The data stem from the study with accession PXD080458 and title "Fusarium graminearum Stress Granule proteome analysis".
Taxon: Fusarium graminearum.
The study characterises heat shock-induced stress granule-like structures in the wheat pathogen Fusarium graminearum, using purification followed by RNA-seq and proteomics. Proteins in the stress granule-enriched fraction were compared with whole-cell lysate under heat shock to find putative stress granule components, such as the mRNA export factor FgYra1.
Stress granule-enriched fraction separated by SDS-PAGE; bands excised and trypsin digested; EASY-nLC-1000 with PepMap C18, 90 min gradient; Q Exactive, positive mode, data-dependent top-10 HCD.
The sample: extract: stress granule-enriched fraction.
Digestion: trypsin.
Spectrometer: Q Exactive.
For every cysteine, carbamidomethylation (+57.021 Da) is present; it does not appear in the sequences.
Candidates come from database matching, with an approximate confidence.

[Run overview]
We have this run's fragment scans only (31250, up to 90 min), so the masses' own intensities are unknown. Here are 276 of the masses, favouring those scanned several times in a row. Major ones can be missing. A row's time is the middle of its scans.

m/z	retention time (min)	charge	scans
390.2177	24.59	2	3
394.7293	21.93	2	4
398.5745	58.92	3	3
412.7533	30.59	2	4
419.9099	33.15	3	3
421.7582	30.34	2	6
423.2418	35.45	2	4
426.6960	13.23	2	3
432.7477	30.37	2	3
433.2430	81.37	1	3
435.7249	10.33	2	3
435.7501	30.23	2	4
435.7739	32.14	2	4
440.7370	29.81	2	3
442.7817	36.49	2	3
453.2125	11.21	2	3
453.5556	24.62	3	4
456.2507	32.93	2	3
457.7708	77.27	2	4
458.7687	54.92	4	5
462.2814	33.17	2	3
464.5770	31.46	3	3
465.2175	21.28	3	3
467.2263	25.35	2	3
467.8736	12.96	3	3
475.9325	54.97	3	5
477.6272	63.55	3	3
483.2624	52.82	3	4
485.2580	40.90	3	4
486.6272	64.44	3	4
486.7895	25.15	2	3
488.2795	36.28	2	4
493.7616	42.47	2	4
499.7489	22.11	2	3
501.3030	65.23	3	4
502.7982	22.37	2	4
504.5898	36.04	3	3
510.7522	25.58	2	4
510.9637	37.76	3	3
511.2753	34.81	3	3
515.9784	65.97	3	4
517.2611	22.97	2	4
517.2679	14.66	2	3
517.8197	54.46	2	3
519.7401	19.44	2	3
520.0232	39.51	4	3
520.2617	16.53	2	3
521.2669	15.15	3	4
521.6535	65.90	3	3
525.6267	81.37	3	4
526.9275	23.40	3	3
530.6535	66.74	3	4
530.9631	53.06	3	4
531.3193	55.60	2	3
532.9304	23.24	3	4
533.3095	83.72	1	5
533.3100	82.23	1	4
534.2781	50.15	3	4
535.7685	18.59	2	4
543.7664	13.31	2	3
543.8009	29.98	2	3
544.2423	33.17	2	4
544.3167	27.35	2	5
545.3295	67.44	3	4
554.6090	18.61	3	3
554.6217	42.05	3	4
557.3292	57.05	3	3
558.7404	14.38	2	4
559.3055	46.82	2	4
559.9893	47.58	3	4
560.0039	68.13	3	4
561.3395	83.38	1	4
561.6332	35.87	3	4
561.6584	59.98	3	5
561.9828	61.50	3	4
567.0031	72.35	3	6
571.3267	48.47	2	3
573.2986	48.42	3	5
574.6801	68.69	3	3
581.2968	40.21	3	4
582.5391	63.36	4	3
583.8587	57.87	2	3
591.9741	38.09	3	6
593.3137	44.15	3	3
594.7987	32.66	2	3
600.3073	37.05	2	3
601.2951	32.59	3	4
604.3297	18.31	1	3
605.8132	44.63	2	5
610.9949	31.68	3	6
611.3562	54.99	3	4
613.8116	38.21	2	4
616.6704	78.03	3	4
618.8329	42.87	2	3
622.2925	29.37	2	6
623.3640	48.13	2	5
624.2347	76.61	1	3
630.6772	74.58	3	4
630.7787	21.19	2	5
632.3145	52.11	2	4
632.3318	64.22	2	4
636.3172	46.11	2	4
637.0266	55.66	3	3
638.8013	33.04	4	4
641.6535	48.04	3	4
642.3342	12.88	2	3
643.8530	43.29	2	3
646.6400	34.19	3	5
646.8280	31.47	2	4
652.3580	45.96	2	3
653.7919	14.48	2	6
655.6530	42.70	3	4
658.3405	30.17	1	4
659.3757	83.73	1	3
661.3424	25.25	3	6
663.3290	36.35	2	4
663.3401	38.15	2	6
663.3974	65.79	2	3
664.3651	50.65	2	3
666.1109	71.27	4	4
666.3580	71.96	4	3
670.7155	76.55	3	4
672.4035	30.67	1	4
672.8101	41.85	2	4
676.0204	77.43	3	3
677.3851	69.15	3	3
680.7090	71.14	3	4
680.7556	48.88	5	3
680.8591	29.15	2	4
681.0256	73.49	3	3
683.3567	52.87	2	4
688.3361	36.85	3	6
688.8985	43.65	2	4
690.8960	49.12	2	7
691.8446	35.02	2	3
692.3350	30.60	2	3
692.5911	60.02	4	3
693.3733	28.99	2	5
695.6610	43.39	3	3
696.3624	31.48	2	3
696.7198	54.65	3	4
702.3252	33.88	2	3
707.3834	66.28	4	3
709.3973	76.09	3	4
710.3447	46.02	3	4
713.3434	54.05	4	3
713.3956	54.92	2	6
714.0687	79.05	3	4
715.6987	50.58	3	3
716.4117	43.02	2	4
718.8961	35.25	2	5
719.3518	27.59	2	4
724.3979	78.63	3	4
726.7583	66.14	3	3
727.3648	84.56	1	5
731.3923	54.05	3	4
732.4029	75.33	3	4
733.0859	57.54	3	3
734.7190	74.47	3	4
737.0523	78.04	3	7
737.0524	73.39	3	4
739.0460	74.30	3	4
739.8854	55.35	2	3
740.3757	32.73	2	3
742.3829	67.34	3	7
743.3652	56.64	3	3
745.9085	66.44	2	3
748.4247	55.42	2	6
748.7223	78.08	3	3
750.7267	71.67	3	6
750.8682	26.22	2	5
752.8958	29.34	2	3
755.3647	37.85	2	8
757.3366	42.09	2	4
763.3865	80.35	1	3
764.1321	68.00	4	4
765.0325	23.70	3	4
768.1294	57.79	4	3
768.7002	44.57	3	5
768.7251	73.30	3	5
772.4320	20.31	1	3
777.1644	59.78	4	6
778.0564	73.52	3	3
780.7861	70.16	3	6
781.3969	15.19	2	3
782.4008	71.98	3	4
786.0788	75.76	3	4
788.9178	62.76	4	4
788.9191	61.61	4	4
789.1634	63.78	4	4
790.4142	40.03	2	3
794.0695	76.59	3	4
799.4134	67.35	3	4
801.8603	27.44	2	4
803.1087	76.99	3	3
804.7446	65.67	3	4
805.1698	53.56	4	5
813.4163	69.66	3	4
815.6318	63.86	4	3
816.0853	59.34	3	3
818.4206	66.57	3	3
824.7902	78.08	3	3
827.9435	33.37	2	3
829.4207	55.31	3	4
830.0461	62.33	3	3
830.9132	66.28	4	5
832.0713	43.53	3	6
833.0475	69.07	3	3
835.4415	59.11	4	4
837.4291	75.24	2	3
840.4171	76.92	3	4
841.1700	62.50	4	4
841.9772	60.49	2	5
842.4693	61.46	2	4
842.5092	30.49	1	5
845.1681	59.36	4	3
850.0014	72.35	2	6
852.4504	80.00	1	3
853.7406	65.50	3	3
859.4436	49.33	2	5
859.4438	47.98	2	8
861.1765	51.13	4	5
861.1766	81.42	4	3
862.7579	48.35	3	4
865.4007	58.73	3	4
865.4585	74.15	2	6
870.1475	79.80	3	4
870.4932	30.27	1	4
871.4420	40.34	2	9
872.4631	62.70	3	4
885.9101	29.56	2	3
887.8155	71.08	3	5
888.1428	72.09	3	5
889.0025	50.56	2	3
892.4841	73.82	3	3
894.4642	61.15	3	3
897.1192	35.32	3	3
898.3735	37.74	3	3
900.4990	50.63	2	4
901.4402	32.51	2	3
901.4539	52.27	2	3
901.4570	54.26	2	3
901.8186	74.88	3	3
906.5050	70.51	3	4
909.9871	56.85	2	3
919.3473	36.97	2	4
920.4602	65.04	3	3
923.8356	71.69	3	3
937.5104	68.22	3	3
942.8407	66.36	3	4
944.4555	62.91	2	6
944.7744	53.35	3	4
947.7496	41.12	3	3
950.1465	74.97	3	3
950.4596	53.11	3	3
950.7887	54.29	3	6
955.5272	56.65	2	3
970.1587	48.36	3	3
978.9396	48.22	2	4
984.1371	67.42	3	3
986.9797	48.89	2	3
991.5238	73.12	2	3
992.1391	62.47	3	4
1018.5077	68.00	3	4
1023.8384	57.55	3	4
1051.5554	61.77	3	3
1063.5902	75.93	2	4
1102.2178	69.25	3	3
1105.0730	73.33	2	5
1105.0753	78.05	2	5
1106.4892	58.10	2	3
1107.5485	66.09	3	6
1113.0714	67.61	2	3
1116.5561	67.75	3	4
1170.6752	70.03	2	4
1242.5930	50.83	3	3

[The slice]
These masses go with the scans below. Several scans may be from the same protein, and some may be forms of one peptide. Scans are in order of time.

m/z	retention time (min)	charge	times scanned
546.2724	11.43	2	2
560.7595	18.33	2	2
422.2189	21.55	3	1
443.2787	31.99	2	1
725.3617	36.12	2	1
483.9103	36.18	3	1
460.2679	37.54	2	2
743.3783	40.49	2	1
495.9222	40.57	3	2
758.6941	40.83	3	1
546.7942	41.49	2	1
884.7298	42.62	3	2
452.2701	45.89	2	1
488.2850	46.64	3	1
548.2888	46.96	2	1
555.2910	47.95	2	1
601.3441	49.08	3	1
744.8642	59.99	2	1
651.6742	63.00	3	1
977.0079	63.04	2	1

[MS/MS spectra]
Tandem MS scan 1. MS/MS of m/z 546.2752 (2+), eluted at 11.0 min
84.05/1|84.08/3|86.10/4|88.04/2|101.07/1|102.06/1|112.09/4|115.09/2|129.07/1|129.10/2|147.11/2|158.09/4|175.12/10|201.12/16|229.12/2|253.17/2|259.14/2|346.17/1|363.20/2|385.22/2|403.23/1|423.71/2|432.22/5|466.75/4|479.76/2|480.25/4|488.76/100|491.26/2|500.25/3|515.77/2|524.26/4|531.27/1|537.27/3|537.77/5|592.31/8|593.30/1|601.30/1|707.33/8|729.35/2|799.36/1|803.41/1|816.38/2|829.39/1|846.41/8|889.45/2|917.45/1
Proposed sequence: DIRDTQSTR [99%]
Identified fragments: 488.76 (y8++) | 201.12 (a2) | 175.12 (y1) | 707.33 (y6) | 592.31 (y5) | 846.41 (y7-NH3) | 537.77 (prec-NH3++) | 432.22 (y7++) | 158.09 (y1-NH3) | 86.10 (immonium L/I) | 480.25 (y8-NH3++) | 112.09 (immonium R-NH3) | 537.27 (prec-H2O++) | 500.25 (b4) | 385.22 (b3) | 729.35 (b6) | 363.20 (y3) | 816.38 (b7) | 491.26 (y4) | 423.71 (y7-NH3++) | 229.12 (b2) | 259.14 (y2-NH3) | 479.76 (y8-H2O++) | 88.04 (a1) | 101.07 (immonium Q) | 84.05 (immonium Q-NH3) | 346.17 (y3-NH3) | 601.30 (b5) | 799.36 (b7-NH3)

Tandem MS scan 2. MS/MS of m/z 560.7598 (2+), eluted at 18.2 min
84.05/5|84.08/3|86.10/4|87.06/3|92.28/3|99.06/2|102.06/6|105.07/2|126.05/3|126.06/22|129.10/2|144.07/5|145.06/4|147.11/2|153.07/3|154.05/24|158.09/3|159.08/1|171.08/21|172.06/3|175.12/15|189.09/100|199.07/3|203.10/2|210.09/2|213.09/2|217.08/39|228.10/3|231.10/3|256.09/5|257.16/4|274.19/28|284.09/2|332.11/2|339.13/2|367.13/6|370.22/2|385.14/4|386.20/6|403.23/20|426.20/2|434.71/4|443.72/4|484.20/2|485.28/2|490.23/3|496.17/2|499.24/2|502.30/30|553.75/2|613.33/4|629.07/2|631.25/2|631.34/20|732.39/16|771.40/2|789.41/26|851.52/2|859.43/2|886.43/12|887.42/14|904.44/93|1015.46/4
Proposed sequence: SEDGTEVEVR [99%]
Identified fragments: 189.09 (a2) | 904.44 (y8) | 217.08 (b2) | 502.30 (y4) | 274.19 (y2) | 789.41 (y7) | 631.34 (y5) | 403.23 (y3) | 732.39 (y6) | 175.12 (y1) | 887.42 (y8-NH3) | 886.43 (y8-H2O) | 102.06 (immonium E) | 386.20 (y3-NH3) | 84.05 (immonium E-H2O) | 443.72 (y8-H2O++) | 613.33 (y5-H2O) | 257.16 (y2-NH3) | 231.10 (internal TE) | 158.09 (y1-NH3) | 199.07 (b2-H2O) | 771.40 (y7-H2O) | 485.28 (y4-NH3) | 332.11 (b3) | 213.09 (internal TE-H2O) | 203.10 (internal TE-CO) | 159.08 (internal GT)

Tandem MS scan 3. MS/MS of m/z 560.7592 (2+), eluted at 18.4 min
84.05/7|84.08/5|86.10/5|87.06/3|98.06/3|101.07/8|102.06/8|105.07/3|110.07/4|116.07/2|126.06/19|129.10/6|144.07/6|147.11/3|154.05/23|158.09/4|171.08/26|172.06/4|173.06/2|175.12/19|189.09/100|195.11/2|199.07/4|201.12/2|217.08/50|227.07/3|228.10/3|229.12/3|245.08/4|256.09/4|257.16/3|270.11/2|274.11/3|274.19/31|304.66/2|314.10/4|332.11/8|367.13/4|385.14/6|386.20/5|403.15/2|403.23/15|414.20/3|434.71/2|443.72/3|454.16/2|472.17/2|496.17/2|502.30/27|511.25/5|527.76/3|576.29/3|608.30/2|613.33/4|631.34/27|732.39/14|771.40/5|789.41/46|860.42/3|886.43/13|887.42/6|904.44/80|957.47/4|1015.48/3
Same precursor as scan 2 and at about the same time. Recurring here: that scan's y1, y2, y3, y4, y5, y6, y7 and y8.
Proposed sequence: SEDGTEVEVR [99%]
Identified fragments: 189.09 (a2) | 904.44 (y8) | 217.08 (b2) | 789.41 (y7) | 274.19 (y2) | 502.30 (y4) | 631.34 (y5) | 175.12 (y1) | 403.23 (y3) | 732.39 (y6) | 886.43 (y8-H2O) | 332.11 (b3) | 102.06 (immonium E) | 84.05 (immonium E-H2O) | 771.40 (y7-H2O) | 386.20 (y3-NH3) | 314.10 (b3-H2O) | 158.09 (y1-NH3) | 613.33 (y5-H2O) | 245.08 (internal ED) | 256.09 (internal DGT-H2O) | 199.07 (b2-H2O) | 227.07 (internal ED-H2O) | 443.72 (y8-H2O++) | 274.11 (internal DGT) | 1015.48 (y9-H2O) | 257.16 (y2-NH3) | 229.12 (internal EV) | 173.06 (internal DG) | 472.17 (b5-H2O) | 201.12 (internal EV-CO) | 403.15 (internal EDGT)

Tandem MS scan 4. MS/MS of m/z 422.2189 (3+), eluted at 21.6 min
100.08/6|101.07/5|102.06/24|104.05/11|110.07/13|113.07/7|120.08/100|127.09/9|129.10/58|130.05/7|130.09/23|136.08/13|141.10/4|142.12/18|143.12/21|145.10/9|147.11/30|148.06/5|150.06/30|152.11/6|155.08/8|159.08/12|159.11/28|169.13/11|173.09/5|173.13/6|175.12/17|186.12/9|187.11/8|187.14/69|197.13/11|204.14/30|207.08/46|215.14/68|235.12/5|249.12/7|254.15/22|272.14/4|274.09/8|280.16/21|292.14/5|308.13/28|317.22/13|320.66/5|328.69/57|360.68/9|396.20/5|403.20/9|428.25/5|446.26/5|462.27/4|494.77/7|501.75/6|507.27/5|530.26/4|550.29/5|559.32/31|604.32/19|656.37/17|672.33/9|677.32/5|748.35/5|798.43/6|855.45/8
Proposed sequence: unidentified

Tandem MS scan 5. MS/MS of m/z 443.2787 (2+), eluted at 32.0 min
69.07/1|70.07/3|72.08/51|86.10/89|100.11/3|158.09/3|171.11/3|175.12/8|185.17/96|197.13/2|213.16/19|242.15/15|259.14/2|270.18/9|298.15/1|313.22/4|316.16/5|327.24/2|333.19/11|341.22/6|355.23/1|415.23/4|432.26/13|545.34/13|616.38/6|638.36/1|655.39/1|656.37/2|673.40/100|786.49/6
Proposed sequence: VIGALVGTR [99%]
Identified fragments: 673.40 (y7) | 185.17 (a2) | 86.10 (immonium L/I) | 72.08 (immonium V) | 213.16 (b2) | 242.15 (internal IGA) | 432.26 (y4) | 545.34 (y5) | 333.19 (y3) | 270.18 (b3) | 175.12 (y1) | 616.38 (y6) | 786.49 (y8) | 341.22 (b4) | 316.16 (y3-NH3) | 313.22 (a4) | 415.23 (y4-NH3) | 171.11 (internal IG) | 158.09 (y1-NH3) | 656.37 (y7-NH3) | 259.14 (y2-NH3) | 655.39 (y7-H2O) | 355.23 (internal IGAL)

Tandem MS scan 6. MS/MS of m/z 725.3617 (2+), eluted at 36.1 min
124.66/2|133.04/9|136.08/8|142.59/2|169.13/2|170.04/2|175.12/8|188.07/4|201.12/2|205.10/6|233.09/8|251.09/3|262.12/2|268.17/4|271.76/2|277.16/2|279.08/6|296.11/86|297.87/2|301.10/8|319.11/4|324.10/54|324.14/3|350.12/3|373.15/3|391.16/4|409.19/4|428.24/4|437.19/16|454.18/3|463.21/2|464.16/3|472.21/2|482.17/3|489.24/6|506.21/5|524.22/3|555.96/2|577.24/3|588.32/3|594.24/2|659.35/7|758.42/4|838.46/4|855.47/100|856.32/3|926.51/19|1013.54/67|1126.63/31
Proposed sequence: CYISAPVAVNAER [99%]
Identified fragments: 855.47 (y8) | 296.11 (a2) | 1013.54 (y10) | 324.10 (b2) | 1126.63 (y11) | 926.51 (y9) | 437.19 (b3) | 133.04 (a1) | 136.08 (immonium Y) | 175.12 (y1) | 659.35 (y6) | 489.24 (y4) | 506.21 (b4-H2O) | 428.24 (y8++) | 758.42 (y7) | 268.17 (internal APV) | 409.19 (a3) | 524.22 (b4) | 577.24 (b5-H2O) | 588.32 (y5) | 277.16 (internal YI) | 201.12 (internal IS)

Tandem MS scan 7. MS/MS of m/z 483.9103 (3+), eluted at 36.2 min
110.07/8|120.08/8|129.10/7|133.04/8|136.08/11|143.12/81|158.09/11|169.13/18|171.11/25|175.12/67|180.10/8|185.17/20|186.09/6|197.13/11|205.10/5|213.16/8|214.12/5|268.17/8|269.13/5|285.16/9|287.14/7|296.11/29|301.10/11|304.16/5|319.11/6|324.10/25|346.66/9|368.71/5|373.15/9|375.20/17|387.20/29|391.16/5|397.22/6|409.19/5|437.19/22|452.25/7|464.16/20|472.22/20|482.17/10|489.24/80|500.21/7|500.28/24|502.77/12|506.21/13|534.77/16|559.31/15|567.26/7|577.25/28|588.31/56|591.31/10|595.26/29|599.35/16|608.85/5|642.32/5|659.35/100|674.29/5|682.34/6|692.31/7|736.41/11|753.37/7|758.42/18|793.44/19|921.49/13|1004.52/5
Same neutral mass as scan 6, at another charge and at about the same time. Shared peaks include scan 6's b2, b3, y1, y4, y5, y6 and y7.
Proposed sequence: CYISAPVAVNAER [99%]
Identified fragments: 659.35 (y6) | 143.12 (internal VA-CO) | 489.24 (y4) | 175.12 (y1) | 588.31 (y5) | 296.11 (a2) | 595.26 (b5) | 577.25 (b5-H2O) | 171.11 (internal VA) | 324.10 (b2) | 437.19 (b3) | 472.22 (y4-NH3) | 758.42 (y7) | 169.13 (internal PV-CO) | 375.20 (y3) | 506.21 (b4-H2O) | 136.08 (immonium Y) | 197.13 (internal PV) | 158.09 (y1-NH3) | 285.16 (internal AVN) | 133.04 (a1) | 268.17 (internal APV) | 692.31 (b6) | 287.14 (y2-NH3) | 567.26 (a5) | 186.09 (internal NA) | 642.32 (y6-NH3) | 674.29 (b6-H2O) | 214.12 (internal VN) | 409.19 (a3) | 304.16 (y2)

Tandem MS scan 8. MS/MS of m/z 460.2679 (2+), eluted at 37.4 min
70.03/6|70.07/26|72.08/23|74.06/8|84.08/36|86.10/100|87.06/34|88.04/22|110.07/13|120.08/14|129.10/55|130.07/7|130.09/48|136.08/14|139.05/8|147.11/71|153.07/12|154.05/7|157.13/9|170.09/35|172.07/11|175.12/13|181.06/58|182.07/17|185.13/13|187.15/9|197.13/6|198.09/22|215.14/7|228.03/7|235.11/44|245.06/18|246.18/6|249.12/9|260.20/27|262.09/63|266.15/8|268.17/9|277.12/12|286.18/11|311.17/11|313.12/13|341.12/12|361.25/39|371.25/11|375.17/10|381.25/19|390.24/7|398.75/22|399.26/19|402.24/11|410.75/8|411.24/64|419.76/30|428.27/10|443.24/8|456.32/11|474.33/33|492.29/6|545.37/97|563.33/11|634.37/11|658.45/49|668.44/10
Proposed sequence: NM[Oxidation]LALTLK [99%]
Identified fragments: 86.10 (immonium L/I) | 545.37 (y5) | 147.11 (y1) | 262.09 (b2) | 129.10 (y1-H2O) | 658.45 (y6) | 130.09 (y1-NH3) | 361.25 (y3) | 84.08 (immonium K-NH3) | 87.06 (a1) | 474.33 (y4) | 260.20 (y2) | 198.09 (b2-CH4SO) | 245.06 (b2-NH3) | 185.13 (internal LA) | 286.18 (internal ALT) | 311.17 (b3-CH4SO) | 456.32 (y4-H2O) | 428.27 (prec-CH4SO++) | 375.17 (b3) | 187.15 (internal LT-CO) | 157.13 (internal LA-CO) | 268.17 (internal ALT-H2O) | 74.06 (immonium T) | 215.14 (internal LT) | 197.13 (internal LT-H2O)

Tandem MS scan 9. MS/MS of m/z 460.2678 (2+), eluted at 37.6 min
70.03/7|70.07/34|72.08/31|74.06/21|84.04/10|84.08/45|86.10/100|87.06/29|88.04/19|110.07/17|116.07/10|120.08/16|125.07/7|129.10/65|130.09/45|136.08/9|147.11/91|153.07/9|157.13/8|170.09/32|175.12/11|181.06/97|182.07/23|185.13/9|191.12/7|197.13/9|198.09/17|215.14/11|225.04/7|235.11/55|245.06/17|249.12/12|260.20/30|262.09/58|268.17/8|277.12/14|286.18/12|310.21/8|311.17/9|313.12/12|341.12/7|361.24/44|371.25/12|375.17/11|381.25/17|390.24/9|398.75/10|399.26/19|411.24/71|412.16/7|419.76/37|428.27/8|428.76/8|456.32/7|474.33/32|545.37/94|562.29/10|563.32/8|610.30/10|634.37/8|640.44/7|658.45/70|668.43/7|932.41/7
The same precursor as scan 8 and at about the same time. Shared peaks include that scan's b2, b3, y1, y2, y3, y4, y5 and y6.
Proposed sequence: NM[Oxidation]LALTLK [99%]
Identified fragments: 86.10 (immonium L/I) | 545.37 (y5) | 147.11 (y1) | 658.45 (y6) | 129.10 (y1-H2O) | 262.09 (b2) | 84.08 (immonium K-NH3) | 130.09 (y1-NH3) | 361.24 (y3) | 474.33 (y4) | 260.20 (y2) | 87.06 (a1) | 74.06 (immonium T) | 399.26 (internal LALT) | 198.09 (b2-CH4SO) | 245.06 (b2-NH3) | 286.18 (internal ALT) | 375.17 (b3) | 215.14 (internal LT) | 197.13 (internal LT-H2O) | 185.13 (internal LA) | 311.17 (b3-CH4SO) | 268.17 (internal ALT-H2O) | 157.13 (internal LA-CO) | 428.27 (prec-CH4SO++) | 456.32 (y4-H2O) | 640.44 (y6-H2O)

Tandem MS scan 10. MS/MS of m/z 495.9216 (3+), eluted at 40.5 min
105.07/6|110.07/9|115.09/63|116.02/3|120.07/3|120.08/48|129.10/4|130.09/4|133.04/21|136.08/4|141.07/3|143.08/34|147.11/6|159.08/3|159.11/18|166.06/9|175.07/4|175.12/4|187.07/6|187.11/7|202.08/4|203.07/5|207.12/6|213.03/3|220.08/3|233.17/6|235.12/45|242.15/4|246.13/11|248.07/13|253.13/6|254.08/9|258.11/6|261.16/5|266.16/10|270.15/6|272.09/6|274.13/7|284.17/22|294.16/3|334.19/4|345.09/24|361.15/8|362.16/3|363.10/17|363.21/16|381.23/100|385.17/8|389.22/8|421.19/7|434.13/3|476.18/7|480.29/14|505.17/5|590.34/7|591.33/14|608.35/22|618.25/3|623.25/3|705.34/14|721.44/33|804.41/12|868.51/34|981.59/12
Proposed sequence: AADSCLFIQVPHK [99%]
Identified fragments: 381.23 (y3) | 115.09 (a2) | 120.08 (immonium F) | 235.12 (internal PH) | 143.08 (b2) | 868.51 (y7) | 721.44 (y6) | 345.09 (internal DSC-H2O) | 608.35 (y5) | 284.17 (y2) | 133.04 (immonium C(cam)) | 363.10 (internal DSC) | 363.21 (y3-H2O) | 480.29 (y4) | 591.33 (y5-NH3) | 248.07 (internal SC) | 981.59 (y8) | 266.16 (y2-H2O) | 110.07 (immonium H) | 361.15 (internal SCL) | 389.22 (internal FIQ) | 476.18 (internal DSCL) | 421.19 (internal CLF) | 147.11 (y1) | 233.17 (internal LF-CO) | 207.12 (internal PH-CO) | 258.11 (b3) | 187.07 (internal AD) | 505.17 (b5) | 261.16 (internal LF) | 203.07 (internal DS) | 242.15 (internal IQ) | 130.09 (y1-NH3) | 334.19 (internal VPH) | 175.07 (internal DS-CO) | 129.10 (y1-H2O) | 159.08 (internal AD-CO) | 434.13 (internal ADSC) | 220.08 (internal SC-CO)

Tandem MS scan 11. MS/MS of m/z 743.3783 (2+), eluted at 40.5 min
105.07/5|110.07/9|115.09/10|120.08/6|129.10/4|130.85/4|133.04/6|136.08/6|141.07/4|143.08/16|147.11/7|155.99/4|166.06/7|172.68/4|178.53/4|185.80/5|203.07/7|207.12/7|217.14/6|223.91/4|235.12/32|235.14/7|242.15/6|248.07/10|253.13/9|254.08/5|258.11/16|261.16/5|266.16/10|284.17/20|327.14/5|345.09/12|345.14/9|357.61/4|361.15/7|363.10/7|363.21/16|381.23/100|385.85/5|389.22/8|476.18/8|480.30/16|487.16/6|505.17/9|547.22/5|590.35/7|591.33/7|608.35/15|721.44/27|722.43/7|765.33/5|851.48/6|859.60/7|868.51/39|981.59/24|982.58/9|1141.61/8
Same neutral mass as scan 10, at another charge and at about the same time. The peaks in common include that scan's y1, y2, y3, y4, y5, y6, y7 and y8.
Proposed sequence: AADSCLFIQVPHK [99%]
Identified fragments: 381.23 (y3) | 868.51 (y7) | 235.12 (internal PH) | 721.44 (y6) | 981.59 (y8) | 284.17 (y2) | 363.21 (y3-H2O) | 143.08 (b2) | 258.11 (b3) | 480.30 (y4) | 608.35 (y5) | 345.09 (internal DSC-H2O) | 266.16 (y2-H2O) | 248.07 (internal SC) | 115.09 (a2) | 345.14 (b4) | 505.17 (b5) | 110.07 (immonium H) | 476.18 (internal DSCL) | 389.22 (internal FIQ) | 1141.61 (y9) | 147.11 (y1) | 361.15 (internal SCL) | 207.12 (internal PH-CO) | 203.07 (internal DS) | 363.10 (internal DSC) | 591.33 (y5-NH3) | 851.48 (y7-NH3) | 487.16 (b5-H2O) | 242.15 (internal IQ) | 120.08 (immonium F) | 133.04 (immonium C(cam)) | 765.33 (b7) | 261.16 (internal LF) | 129.10 (y1-H2O)

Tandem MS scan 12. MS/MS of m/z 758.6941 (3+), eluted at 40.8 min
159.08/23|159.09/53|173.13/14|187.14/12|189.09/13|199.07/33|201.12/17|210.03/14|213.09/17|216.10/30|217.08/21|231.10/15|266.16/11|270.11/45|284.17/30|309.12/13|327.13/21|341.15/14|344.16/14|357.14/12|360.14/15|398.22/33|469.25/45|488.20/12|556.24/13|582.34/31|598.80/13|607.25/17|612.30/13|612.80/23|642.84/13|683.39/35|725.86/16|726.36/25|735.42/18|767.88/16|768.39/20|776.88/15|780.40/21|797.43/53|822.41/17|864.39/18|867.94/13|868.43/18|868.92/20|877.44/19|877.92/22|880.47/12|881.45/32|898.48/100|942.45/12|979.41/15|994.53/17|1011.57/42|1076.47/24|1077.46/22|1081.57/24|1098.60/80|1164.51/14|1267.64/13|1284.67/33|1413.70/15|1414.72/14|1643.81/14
Proposed sequence: ASESQQTEEWSLTNTLANHK [99%]
Identified fragments: 898.48 (y8) | 1098.60 (y10) | 159.09 (immonium W) | 797.43 (y7) | 270.11 (b3-H2O) | 469.25 (y4) | 1011.57 (y9) | 683.39 (y6) | 1284.67 (y11) | 199.07 (internal SE-H2O) | 398.22 (y3) | 881.45 (y8-NH3) | 582.34 (y5) | 284.17 (y2) | 216.10 (internal SQ) | 1081.57 (y10-NH3) | 159.08 (b2) | 877.92 (y15-NH3++) | 217.08 (internal SE) | 780.40 (y7-NH3) | 877.44 (y15-H2O++) | 994.53 (y9-NH3) | 822.41 (y14++) | 201.12 (internal SL) | 213.09 (internal TE-H2O) | 231.10 (internal TE) | 360.14 (internal TEE) | 344.16 (internal SQQ) | 1643.81 (y14) | 173.13 (internal SL-CO) | 189.09 (internal SE-CO) | 1267.64 (y11-NH3) | 642.84 (y11++) | 357.14 (b4-H2O) | 880.47 (y8-H2O) | 488.20 (internal QTEE) | 266.16 (y2-H2O)

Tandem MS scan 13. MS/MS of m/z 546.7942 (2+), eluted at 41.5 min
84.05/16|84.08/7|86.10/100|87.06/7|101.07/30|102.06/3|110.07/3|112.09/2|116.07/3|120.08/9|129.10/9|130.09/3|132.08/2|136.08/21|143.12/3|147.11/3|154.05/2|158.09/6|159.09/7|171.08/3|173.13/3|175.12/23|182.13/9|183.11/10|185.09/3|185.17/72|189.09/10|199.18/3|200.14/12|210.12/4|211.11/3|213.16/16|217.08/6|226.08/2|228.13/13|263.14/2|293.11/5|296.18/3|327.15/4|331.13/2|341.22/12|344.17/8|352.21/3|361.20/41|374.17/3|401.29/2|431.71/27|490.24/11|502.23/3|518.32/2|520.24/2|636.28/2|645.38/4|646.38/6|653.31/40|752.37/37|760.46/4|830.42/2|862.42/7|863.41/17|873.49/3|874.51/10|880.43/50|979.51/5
Proposed sequence: LVQVYEWR [99%]
Identified fragments: 86.10 (immonium L/I) | 185.17 (a2) | 880.43 (y6) | 361.20 (y2) | 653.31 (y4) | 752.37 (y5) | 101.07 (immonium Q) | 431.71 (y6-H2O++) | 175.12 (y1) | 136.08 (immonium Y) | 863.41 (y6-NH3) | 213.16 (b2) | 84.05 (immonium E-H2O) | 228.13 (internal VQ) | 200.14 (internal VQ-CO) | 341.22 (b3) | 490.24 (y3) | 344.17 (y2-NH3) | 159.09 (immonium W) | 862.42 (y6-H2O) | 158.09 (y1-NH3) | 979.51 (y7) | 293.11 (internal YE) | 327.15 (y4++) | 102.06 (immonium E) | 112.09 (immonium R-NH3) | 636.28 (y4-NH3) | 263.14 (internal VY)

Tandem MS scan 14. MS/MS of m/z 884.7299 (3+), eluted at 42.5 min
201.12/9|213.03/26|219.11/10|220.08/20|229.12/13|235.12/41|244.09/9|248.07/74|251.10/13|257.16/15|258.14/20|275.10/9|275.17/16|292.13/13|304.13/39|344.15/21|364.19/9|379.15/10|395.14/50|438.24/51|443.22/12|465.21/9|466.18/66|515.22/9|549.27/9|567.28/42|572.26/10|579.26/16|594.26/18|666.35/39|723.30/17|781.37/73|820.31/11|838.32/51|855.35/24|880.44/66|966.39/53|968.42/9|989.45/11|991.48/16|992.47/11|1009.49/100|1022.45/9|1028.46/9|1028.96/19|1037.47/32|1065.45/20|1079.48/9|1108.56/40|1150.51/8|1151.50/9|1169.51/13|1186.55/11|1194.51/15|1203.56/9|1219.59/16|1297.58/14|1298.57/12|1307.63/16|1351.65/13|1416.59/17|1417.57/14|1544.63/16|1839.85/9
Proposed sequence: SCFAIPHTEEEDQVEVDVEYQK [99%]
Identified fragments: 1009.49 (y8) | 248.07 (b2) | 781.37 (y6) | 880.44 (y7) | 466.18 (b4) | 438.24 (y3) | 395.14 (b3) | 567.28 (y4) | 235.12 (internal PH) | 1108.56 (y9) | 666.35 (y5) | 1037.47 (y17++) | 344.15 (internal EVD) | 220.08 (a2) | 258.14 (y2-NH3) | 1028.96 (y17-NH3++) | 594.26 (internal PHTEE) | 723.30 (internal PHTEEE) | 1416.59 (b12) | 579.26 (b5) | 275.17 (y2) | 1544.63 (b13) | 1219.59 (y10-NH3) | 991.48 (y8-H2O) | 257.16 (y2-H2O) | 292.13 (internal YQ) | 1351.65 (y11) | 229.12 (internal VE) | 443.22 (internal VEVD) | 992.47 (y8-NH3) | 379.15 (internal CFA) | 219.11 (internal FA) | 244.09 (internal DQ) | 201.12 (internal VE-CO) | 549.27 (y4-H2O) | 1028.46 (y17-H2O++) | 465.21 (internal PHTE)

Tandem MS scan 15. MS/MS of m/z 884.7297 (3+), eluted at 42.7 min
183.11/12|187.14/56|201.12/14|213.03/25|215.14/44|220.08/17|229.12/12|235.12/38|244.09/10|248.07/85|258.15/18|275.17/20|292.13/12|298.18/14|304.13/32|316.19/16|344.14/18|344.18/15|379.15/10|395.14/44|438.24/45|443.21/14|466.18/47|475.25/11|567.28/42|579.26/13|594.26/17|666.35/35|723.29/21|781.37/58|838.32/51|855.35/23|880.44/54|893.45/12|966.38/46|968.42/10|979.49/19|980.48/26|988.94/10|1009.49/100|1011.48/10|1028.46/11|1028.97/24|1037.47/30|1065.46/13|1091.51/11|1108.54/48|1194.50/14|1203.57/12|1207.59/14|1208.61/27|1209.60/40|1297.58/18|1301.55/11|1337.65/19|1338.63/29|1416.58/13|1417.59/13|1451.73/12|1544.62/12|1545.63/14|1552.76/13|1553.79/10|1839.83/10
Same precursor as scan 14 and at about the same time. Shared peaks include that scan's y3, y4, y5, y6, y7, y8, y9 and y17++.
Proposed sequence: SCFAIPHTEEEDQVEVDVEYQK [99%]
Identified fragments: 1009.49 (y8) | 248.07 (b2) | 781.37 (y6) | 880.44 (y7) | 1108.54 (y9) | 466.18 (b4) | 438.24 (y3) | 395.14 (b3) | 567.28 (y4) | 235.12 (internal PH) | 666.35 (y5) | 1037.47 (y17++) | 1028.97 (y17-H2O++ M+1) | 723.29 (internal PHTEEE) | 275.17 (y2) | 258.15 (y2-NH3) | 344.14 (internal EVD) | 594.26 (internal PHTEE) | 220.08 (a2) | 201.12 (internal VE-CO) | 1545.63 (b13 M+1) | 443.21 (internal VEVD) | 1417.59 (b12 M+1) | 579.26 (b5) | 1416.58 (b12) | 229.12 (internal VE) | 292.13 (internal YQ) | 1544.62 (b13) | 1028.46 (y17-H2O++) | 1301.55 (b11) | 988.94 (y16++) | 244.09 (internal DQ) | 379.15 (internal CFA) | 1839.83 (y15)

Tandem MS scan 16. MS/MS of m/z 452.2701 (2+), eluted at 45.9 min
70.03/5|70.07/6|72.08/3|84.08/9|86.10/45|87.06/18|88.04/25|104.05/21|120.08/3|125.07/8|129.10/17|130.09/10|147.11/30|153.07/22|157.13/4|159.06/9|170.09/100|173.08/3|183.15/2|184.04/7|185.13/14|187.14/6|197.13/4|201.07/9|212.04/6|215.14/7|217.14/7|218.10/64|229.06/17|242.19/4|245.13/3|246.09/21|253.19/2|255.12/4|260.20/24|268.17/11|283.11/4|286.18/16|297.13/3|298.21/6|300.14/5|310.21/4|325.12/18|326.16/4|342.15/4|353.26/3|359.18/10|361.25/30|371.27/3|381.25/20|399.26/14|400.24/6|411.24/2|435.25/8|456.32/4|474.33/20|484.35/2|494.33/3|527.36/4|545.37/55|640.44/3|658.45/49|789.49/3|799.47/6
Compared with scan 9, the neutral mass is about 16.00 Da lighter. Recurring here: that scan's y1, y2, y3, y4, y5 and y6. Moved by the same mass: that scan's b2 to 246.09, b3 to 359.18.
Proposed sequence: NMLALTLK [99%]
Identified fragments: 218.10 (a2) | 545.37 (y5) | 658.45 (y6) | 86.10 (immonium L/I) | 361.25 (y3) | 147.11 (y1) | 260.20 (y2) | 246.09 (b2) | 104.05 (immonium M) | 474.33 (y4) | 87.06 (a1) | 129.10 (y1-H2O) | 229.06 (b2-NH3) | 286.18 (internal ALT) | 185.13 (internal LA) | 399.26 (internal LALT) | 268.17 (internal ALT-H2O) | 130.09 (y1-NH3) | 359.18 (b3) | 84.08 (immonium K-NH3) | 217.14 (internal ML-CO) | 215.14 (internal LT) | 187.14 (internal LT-CO) | 298.21 (internal LAL) | 456.32 (y4-H2O) | 527.36 (y5-H2O) | 242.19 (y2-H2O) | 342.15 (b3-NH3) | 157.13 (internal LA-CO) | 197.13 (internal LT-H2O) | 245.13 (internal ML) | 789.49 (y7) | 640.44 (y6-H2O)

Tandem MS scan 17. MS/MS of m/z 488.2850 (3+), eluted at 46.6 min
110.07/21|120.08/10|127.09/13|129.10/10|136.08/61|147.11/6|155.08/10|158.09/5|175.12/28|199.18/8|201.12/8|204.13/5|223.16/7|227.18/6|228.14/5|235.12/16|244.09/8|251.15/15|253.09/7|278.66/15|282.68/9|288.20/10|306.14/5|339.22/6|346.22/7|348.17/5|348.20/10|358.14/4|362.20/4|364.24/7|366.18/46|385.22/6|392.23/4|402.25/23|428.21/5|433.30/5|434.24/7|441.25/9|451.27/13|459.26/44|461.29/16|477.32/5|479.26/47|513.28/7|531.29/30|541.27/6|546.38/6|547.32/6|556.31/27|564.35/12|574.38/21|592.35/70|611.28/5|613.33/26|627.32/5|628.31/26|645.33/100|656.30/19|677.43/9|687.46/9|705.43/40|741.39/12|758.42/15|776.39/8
Proposed sequence: LDHLLLINENLR [99%]
Identified fragments: 645.33 (y5) | 592.35 (b5) | 479.26 (b4) | 366.18 (b3) | 705.43 (b6) | 531.29 (y4) | 175.12 (y1) | 628.31 (y5-NH3) | 402.25 (y3) | 110.07 (immonium H) | 758.42 (y6) | 251.15 (internal HL) | 451.27 (a4) | 564.35 (a5) | 741.39 (y6-NH3) | 288.20 (y2) | 677.43 (a6) | 244.09 (internal NE) | 199.18 (internal LL-CO) | 201.12 (a2) | 364.24 (internal HLL) | 223.16 (internal HL-CO) | 253.09 (internal DH) | 513.28 (y4-H2O) | 385.22 (y3-NH3) | 227.18 (internal LL) | 158.09 (y1-NH3) | 477.32 (internal HLLL) | 228.14 (internal IN) | 627.32 (y5-H2O) | 348.17 (b3-H2O) | 358.14 (internal NEN)

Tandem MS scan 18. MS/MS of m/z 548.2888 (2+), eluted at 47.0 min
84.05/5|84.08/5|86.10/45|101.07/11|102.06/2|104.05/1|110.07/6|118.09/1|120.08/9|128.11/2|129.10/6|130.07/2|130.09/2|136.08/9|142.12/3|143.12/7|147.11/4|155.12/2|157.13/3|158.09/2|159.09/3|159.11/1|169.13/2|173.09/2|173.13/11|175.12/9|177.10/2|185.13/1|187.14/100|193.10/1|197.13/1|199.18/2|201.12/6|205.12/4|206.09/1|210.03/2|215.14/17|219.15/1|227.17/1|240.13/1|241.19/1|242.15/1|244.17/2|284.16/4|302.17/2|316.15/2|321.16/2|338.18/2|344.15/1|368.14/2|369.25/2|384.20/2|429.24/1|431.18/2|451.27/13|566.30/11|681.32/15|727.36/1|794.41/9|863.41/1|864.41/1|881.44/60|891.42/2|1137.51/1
Proposed sequence: TLSLDDLYR [99%]
Identified fragments: 187.14 (a2) | 881.44 (y7) | 86.10 (immonium L/I) | 215.14 (b2) | 681.32 (y5) | 451.27 (y3) | 566.30 (y4) | 173.13 (internal LS-CO) | 794.41 (y6) | 136.08 (immonium Y) | 175.12 (y1) | 201.12 (internal LS) | 284.16 (b3-H2O) | 431.18 (internal SLDD) | 302.17 (b3) | 338.18 (y2) | 321.16 (y2-NH3) | 316.15 (internal SLD) | 158.09 (y1-NH3) | 197.13 (b2-H2O) | 864.41 (y7-NH3)

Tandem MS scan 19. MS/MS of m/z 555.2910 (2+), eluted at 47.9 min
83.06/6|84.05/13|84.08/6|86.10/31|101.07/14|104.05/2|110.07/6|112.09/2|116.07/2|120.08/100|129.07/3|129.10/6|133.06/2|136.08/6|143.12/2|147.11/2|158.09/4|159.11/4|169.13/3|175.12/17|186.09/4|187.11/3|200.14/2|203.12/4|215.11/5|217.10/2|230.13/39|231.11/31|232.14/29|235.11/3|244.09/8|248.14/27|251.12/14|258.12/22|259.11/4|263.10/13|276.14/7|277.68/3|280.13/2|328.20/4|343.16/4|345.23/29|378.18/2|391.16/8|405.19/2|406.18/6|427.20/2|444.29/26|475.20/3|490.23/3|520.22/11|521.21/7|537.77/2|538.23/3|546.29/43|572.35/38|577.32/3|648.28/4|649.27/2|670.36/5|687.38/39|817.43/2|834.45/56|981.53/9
Proposed sequence: QFFDQVLGR [99%]
Identified fragments: 120.08 (immonium F) | 834.45 (y7) | 546.29 (prec-H2O++) | 687.38 (y6) | 572.35 (y5) | 86.10 (immonium L/I) | 345.23 (y3) | 232.14 (y2) | 248.14 (a2) | 444.29 (y4) | 258.12 (b2-H2O) | 175.12 (y1) | 101.07 (a1) | 84.05 (immonium Q-NH3) | 263.10 (internal FD) | 520.22 (b4-H2O) | 981.53 (y8) | 244.09 (internal DQ) | 391.16 (internal FDQ) | 521.21 (b4-NH3) | 276.14 (b2) | 406.18 (b3-NH3) | 215.11 (y2-NH3) | 158.09 (y1-NH3) | 648.28 (b5-H2O) | 343.16 (internal DQV) | 259.11 (b2-NH3) | 328.20 (y3-NH3) | 235.11 (internal FD-CO) | 538.23 (b4) | 490.23 (internal FDQV) | 112.09 (immonium R-NH3) | 405.19 (b3-H2O) | 817.43 (y7-NH3) | 649.27 (b5-NH3)

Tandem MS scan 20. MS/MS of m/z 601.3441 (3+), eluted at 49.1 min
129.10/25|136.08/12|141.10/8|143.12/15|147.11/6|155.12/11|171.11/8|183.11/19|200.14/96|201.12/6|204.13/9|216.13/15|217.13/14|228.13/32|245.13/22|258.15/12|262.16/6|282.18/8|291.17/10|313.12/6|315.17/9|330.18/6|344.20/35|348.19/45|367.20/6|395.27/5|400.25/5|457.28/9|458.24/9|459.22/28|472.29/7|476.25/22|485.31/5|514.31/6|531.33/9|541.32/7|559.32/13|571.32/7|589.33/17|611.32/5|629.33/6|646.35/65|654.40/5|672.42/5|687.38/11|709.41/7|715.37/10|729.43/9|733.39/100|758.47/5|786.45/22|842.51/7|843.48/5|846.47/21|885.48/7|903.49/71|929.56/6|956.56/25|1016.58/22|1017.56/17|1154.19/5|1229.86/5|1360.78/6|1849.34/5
Proposed sequence: NISKPFVLGLSGLQGSGK [99%]
Identified fragments: 733.39 (y8) | 200.14 (a2) | 903.49 (y10) | 646.35 (y7) | 348.19 (y4) | 344.20 (b6++) | 228.13 (b2) | 459.22 (y5-NH3) | 129.10 (y1-H2O) | 956.56 (b9) | 476.25 (y5) | 786.45 (b7) | 245.13 (internal PF) | 1016.58 (y11) | 846.47 (y9) | 183.11 (internal IS-H2O) | 589.33 (y6) | 143.12 (internal LG-CO) | 216.13 (internal SK) | 217.13 (internal PF-CO) | 258.15 (internal GLS) | 687.38 (b6) | 291.17 (y3) | 715.37 (y8-H2O) | 315.17 (b3) | 457.28 (internal PFVL) | 204.13 (y2) | 458.24 (y5-H2O) | 171.11 (internal LG) | 885.48 (y10-H2O) | 571.32 (y6-H2O) | 472.29 (internal KPFV) | 514.31 (internal PFVLG) | 147.11 (y1) | 330.18 (y4-H2O) | 201.12 (internal IS) | 629.33 (y7-NH3) | 367.20 (y8++)

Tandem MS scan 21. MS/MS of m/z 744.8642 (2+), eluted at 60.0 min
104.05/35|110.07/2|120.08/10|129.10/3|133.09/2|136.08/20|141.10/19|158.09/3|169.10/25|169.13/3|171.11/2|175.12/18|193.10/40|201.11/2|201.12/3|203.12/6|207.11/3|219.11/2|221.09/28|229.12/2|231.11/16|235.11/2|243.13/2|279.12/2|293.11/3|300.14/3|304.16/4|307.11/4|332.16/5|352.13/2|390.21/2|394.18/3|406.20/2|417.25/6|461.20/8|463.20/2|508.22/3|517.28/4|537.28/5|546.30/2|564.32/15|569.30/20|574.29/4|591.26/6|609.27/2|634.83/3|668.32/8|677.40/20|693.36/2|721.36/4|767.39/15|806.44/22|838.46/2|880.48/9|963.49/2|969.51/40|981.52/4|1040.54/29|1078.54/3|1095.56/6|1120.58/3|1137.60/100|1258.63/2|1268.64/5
Proposed sequence: GYMPAYELFLER [99%]
Identified fragments: 1137.60 (y9) | 193.10 (a2) | 969.51 (y7) | 104.05 (immonium M) | 1040.54 (y8) | 221.09 (b2) | 169.10 (internal PA) | 806.44 (y6) | 136.08 (immonium Y) | 677.40 (y5) | 569.30 (y9++) | 141.10 (internal PA-CO) | 175.12 (y1) | 564.32 (y4) | 120.08 (immonium F) | 461.20 (internal PAYE) | 417.25 (y3) | 332.16 (internal PAY) | 1268.64 (y10) | 574.29 (internal PAYEL) | 304.16 (y2) | 721.36 (internal PAYELF) | 1120.58 (y9-NH3) | 300.14 (internal MPA) | 634.83 (y10++) | 293.11 (internal YE) | 207.11 (internal AY-CO) | 158.09 (y1-NH3) | 406.20 (internal YEL) | 463.20 (internal YMPA) | 390.21 (internal ELF) | 243.13 (internal EL) | 235.11 (internal AY) | 352.13 (b3)

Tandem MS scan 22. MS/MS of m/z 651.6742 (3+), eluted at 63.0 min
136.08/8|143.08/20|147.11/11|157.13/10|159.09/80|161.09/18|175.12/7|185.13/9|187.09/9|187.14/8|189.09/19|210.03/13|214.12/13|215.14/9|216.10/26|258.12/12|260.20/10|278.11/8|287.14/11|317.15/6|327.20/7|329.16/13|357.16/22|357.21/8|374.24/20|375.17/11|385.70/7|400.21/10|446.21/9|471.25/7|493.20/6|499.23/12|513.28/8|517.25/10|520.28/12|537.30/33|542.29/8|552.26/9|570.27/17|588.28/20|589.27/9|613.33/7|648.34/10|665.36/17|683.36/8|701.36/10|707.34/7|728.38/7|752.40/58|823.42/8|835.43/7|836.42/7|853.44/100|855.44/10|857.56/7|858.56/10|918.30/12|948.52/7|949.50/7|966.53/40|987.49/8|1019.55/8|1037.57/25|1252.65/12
Proposed sequence: STWAAALSQALTSQYNLK [99%]
Identified fragments: 853.44 (y7) | 159.09 (immonium W) | 752.40 (y6) | 966.53 (y8) | 537.30 (y4) | 216.10 (internal SQ) | 1037.57 (y9) | 357.16 (b3-H2O) | 374.24 (y3) | 588.28 (b6) | 143.08 (internal AA) | 189.09 (b2) | 161.09 (a2) | 665.36 (y5) | 570.27 (b6-H2O) | 329.16 (internal WAA) | 214.12 (internal AAA) | 258.12 (internal WA) | 499.23 (b5-H2O) | 1252.65 (y11) | 287.14 (internal SQA) | 375.17 (b3) | 147.11 (y1) | 260.20 (y2) | 157.13 (internal AL-CO) | 648.34 (y5-NH3) | 701.36 (b7) | 185.13 (internal AL) | 446.21 (b4) | 215.14 (internal LT) | 1019.55 (y9-H2O) | 187.14 (internal LT-CO) | 987.49 (b10) | 357.21 (y3-NH3) | 136.08 (immonium Y) | 278.11 (internal YN) | 683.36 (b7-H2O) | 327.20 (internal AAAL) | 835.43 (y7-H2O) | 836.42 (y7-NH3) | 949.50 (y8-NH3) | 948.52 (y8-H2O) | 493.20 (internal SQYN) | 317.15 (internal TSQ)

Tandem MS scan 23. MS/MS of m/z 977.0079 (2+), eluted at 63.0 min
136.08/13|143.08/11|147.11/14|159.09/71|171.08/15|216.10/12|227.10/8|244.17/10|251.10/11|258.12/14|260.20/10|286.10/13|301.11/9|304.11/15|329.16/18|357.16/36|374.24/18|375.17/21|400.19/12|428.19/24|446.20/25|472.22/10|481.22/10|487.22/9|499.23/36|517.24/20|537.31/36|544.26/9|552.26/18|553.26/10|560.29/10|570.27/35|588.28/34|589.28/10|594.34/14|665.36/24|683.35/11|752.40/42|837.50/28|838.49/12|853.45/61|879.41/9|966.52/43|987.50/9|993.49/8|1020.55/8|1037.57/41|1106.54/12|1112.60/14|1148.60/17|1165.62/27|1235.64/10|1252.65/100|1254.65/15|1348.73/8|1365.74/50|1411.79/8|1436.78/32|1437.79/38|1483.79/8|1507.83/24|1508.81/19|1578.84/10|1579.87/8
Same neutral mass as scan 22, in a different charge state and at about the same time. Recurring here: that scan's y3, y4, y5, y6, y7, y8, y9 and y11.
Proposed sequence: STWAAALSQALTSQYNLK [99%]
Identified fragments: 1252.65 (y11) | 159.09 (immonium W) | 853.45 (y7) | 1365.74 (y12) | 966.52 (y8) | 752.40 (y6) | 1037.57 (y9) | 1437.79 (y13 M+1) | 499.23 (b5-H2O) | 537.31 (y4) | 357.16 (b3-H2O) | 570.27 (b6-H2O) | 588.28 (b6) | 1436.78 (y13) | 1165.62 (y10) | 446.20 (b4) | 428.19 (b4-H2O) | 1507.83 (y14) | 665.36 (y5) | 375.17 (b3) | 517.24 (b5) | 329.16 (internal WAA) | 374.24 (y3) | 1148.60 (y10-NH3) | 171.08 (b2-H2O) | 147.11 (y1) | 258.12 (internal WA) | 136.08 (immonium Y) | 216.10 (internal SQ) | 683.35 (b7-H2O) | 143.08 (internal AA) | 260.20 (y2) | 1578.84 (y15) | 560.29 (a6) | 1235.64 (y11-NH3) | 987.50 (b10) | 1020.55 (y9-NH3)

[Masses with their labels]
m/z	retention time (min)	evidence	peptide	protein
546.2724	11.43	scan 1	DIRDTQSTR	Eukaryotic translation initiation factor 3 subunit F (A0A2H3FKM3)
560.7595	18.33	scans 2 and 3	SEDGTEVEVR	Eukaryotic translation initiation factor 3 subunit F (A0A2H3FKM3)
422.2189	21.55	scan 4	no label	-
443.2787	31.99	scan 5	VIGALVGTR	Eukaryotic translation initiation factor 3 subunit F (A0A2H3FKM3)
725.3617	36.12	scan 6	CYISAPVAVNAER	Eukaryotic translation initiation factor 3 subunit F (A0A2H3FKM3)
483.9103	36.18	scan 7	CYISAPVAVNAER	Eukaryotic translation initiation factor 3 subunit F (A0A2H3FKM3)
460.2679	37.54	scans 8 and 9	NM[Oxidation]LALTLK	Eukaryotic translation initiation factor 3 subunit F (A0A2H3FKM3)
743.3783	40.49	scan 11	AADSCLFIQVPHK	Eukaryotic translation initiation factor 3 subunit F (A0A2H3FKM3)
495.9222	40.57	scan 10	AADSCLFIQVPHK	Eukaryotic translation initiation factor 3 subunit F (A0A2H3FKM3)
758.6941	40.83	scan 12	ASESQQTEEWSLTNTLANHK	Uncharacterized protein (A0A2H3GMR8)
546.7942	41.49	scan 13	LVQVYEWR	Uncharacterized protein (A0A2H3GMR8)
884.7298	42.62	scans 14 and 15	SCFAIPHTEEEDQVEVDVEYQK	Eukaryotic translation initiation factor 3 subunit F (A0A2H3FKM3)
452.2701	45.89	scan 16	NMLALTLK	Eukaryotic translation initiation factor 3 subunit F (A0A2H3FKM3)
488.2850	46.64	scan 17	LDHLLLINENLR	Uncharacterized protein (A0A2H3GMR8)
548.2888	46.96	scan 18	TLSLDDLYR	Uncharacterized protein (A0A2H3GMR8)
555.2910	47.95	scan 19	QFFDQVLGR	Uncharacterized protein (A0A2H3GMR8)
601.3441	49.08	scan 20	NISKPFVLGLSGLQGSGK	Uncharacterized protein (A0A2H3GMR8)
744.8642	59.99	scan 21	GYMPAYELFLER	Uncharacterized protein (A0A2H3GMR8)
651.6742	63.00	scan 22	STWAAALSQALTSQYNLK	Uncharacterized protein (A0A2H3GMR8)
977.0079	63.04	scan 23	STWAAALSQALTSQYNLK	Uncharacterized protein (A0A2H3GMR8)

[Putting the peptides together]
- Scans 1, 2, 3, 5, 6, 7, 8, 9, 10, 11, 14, 15 and 16: 7 peptides of Eukaryotic translation initiation factor 3 subunit F (FUG_LOCUS35227, A0A2H3FKM3, Gibberella zeae). These scans cover residues 50-107 and 164-189 of its 361 residues.
- Scans 12, 13, 17, 18, 19, 20, 21, 22 and 23: 8 peptides of Uncharacterized protein (MDCFG202_LOCUS358447, A0A2H3GMR8, Gibberella zeae). These scans cover residues 24-59, 62-70, 104-112, 180-211, 234-241 and 266-277 of its 313 residues.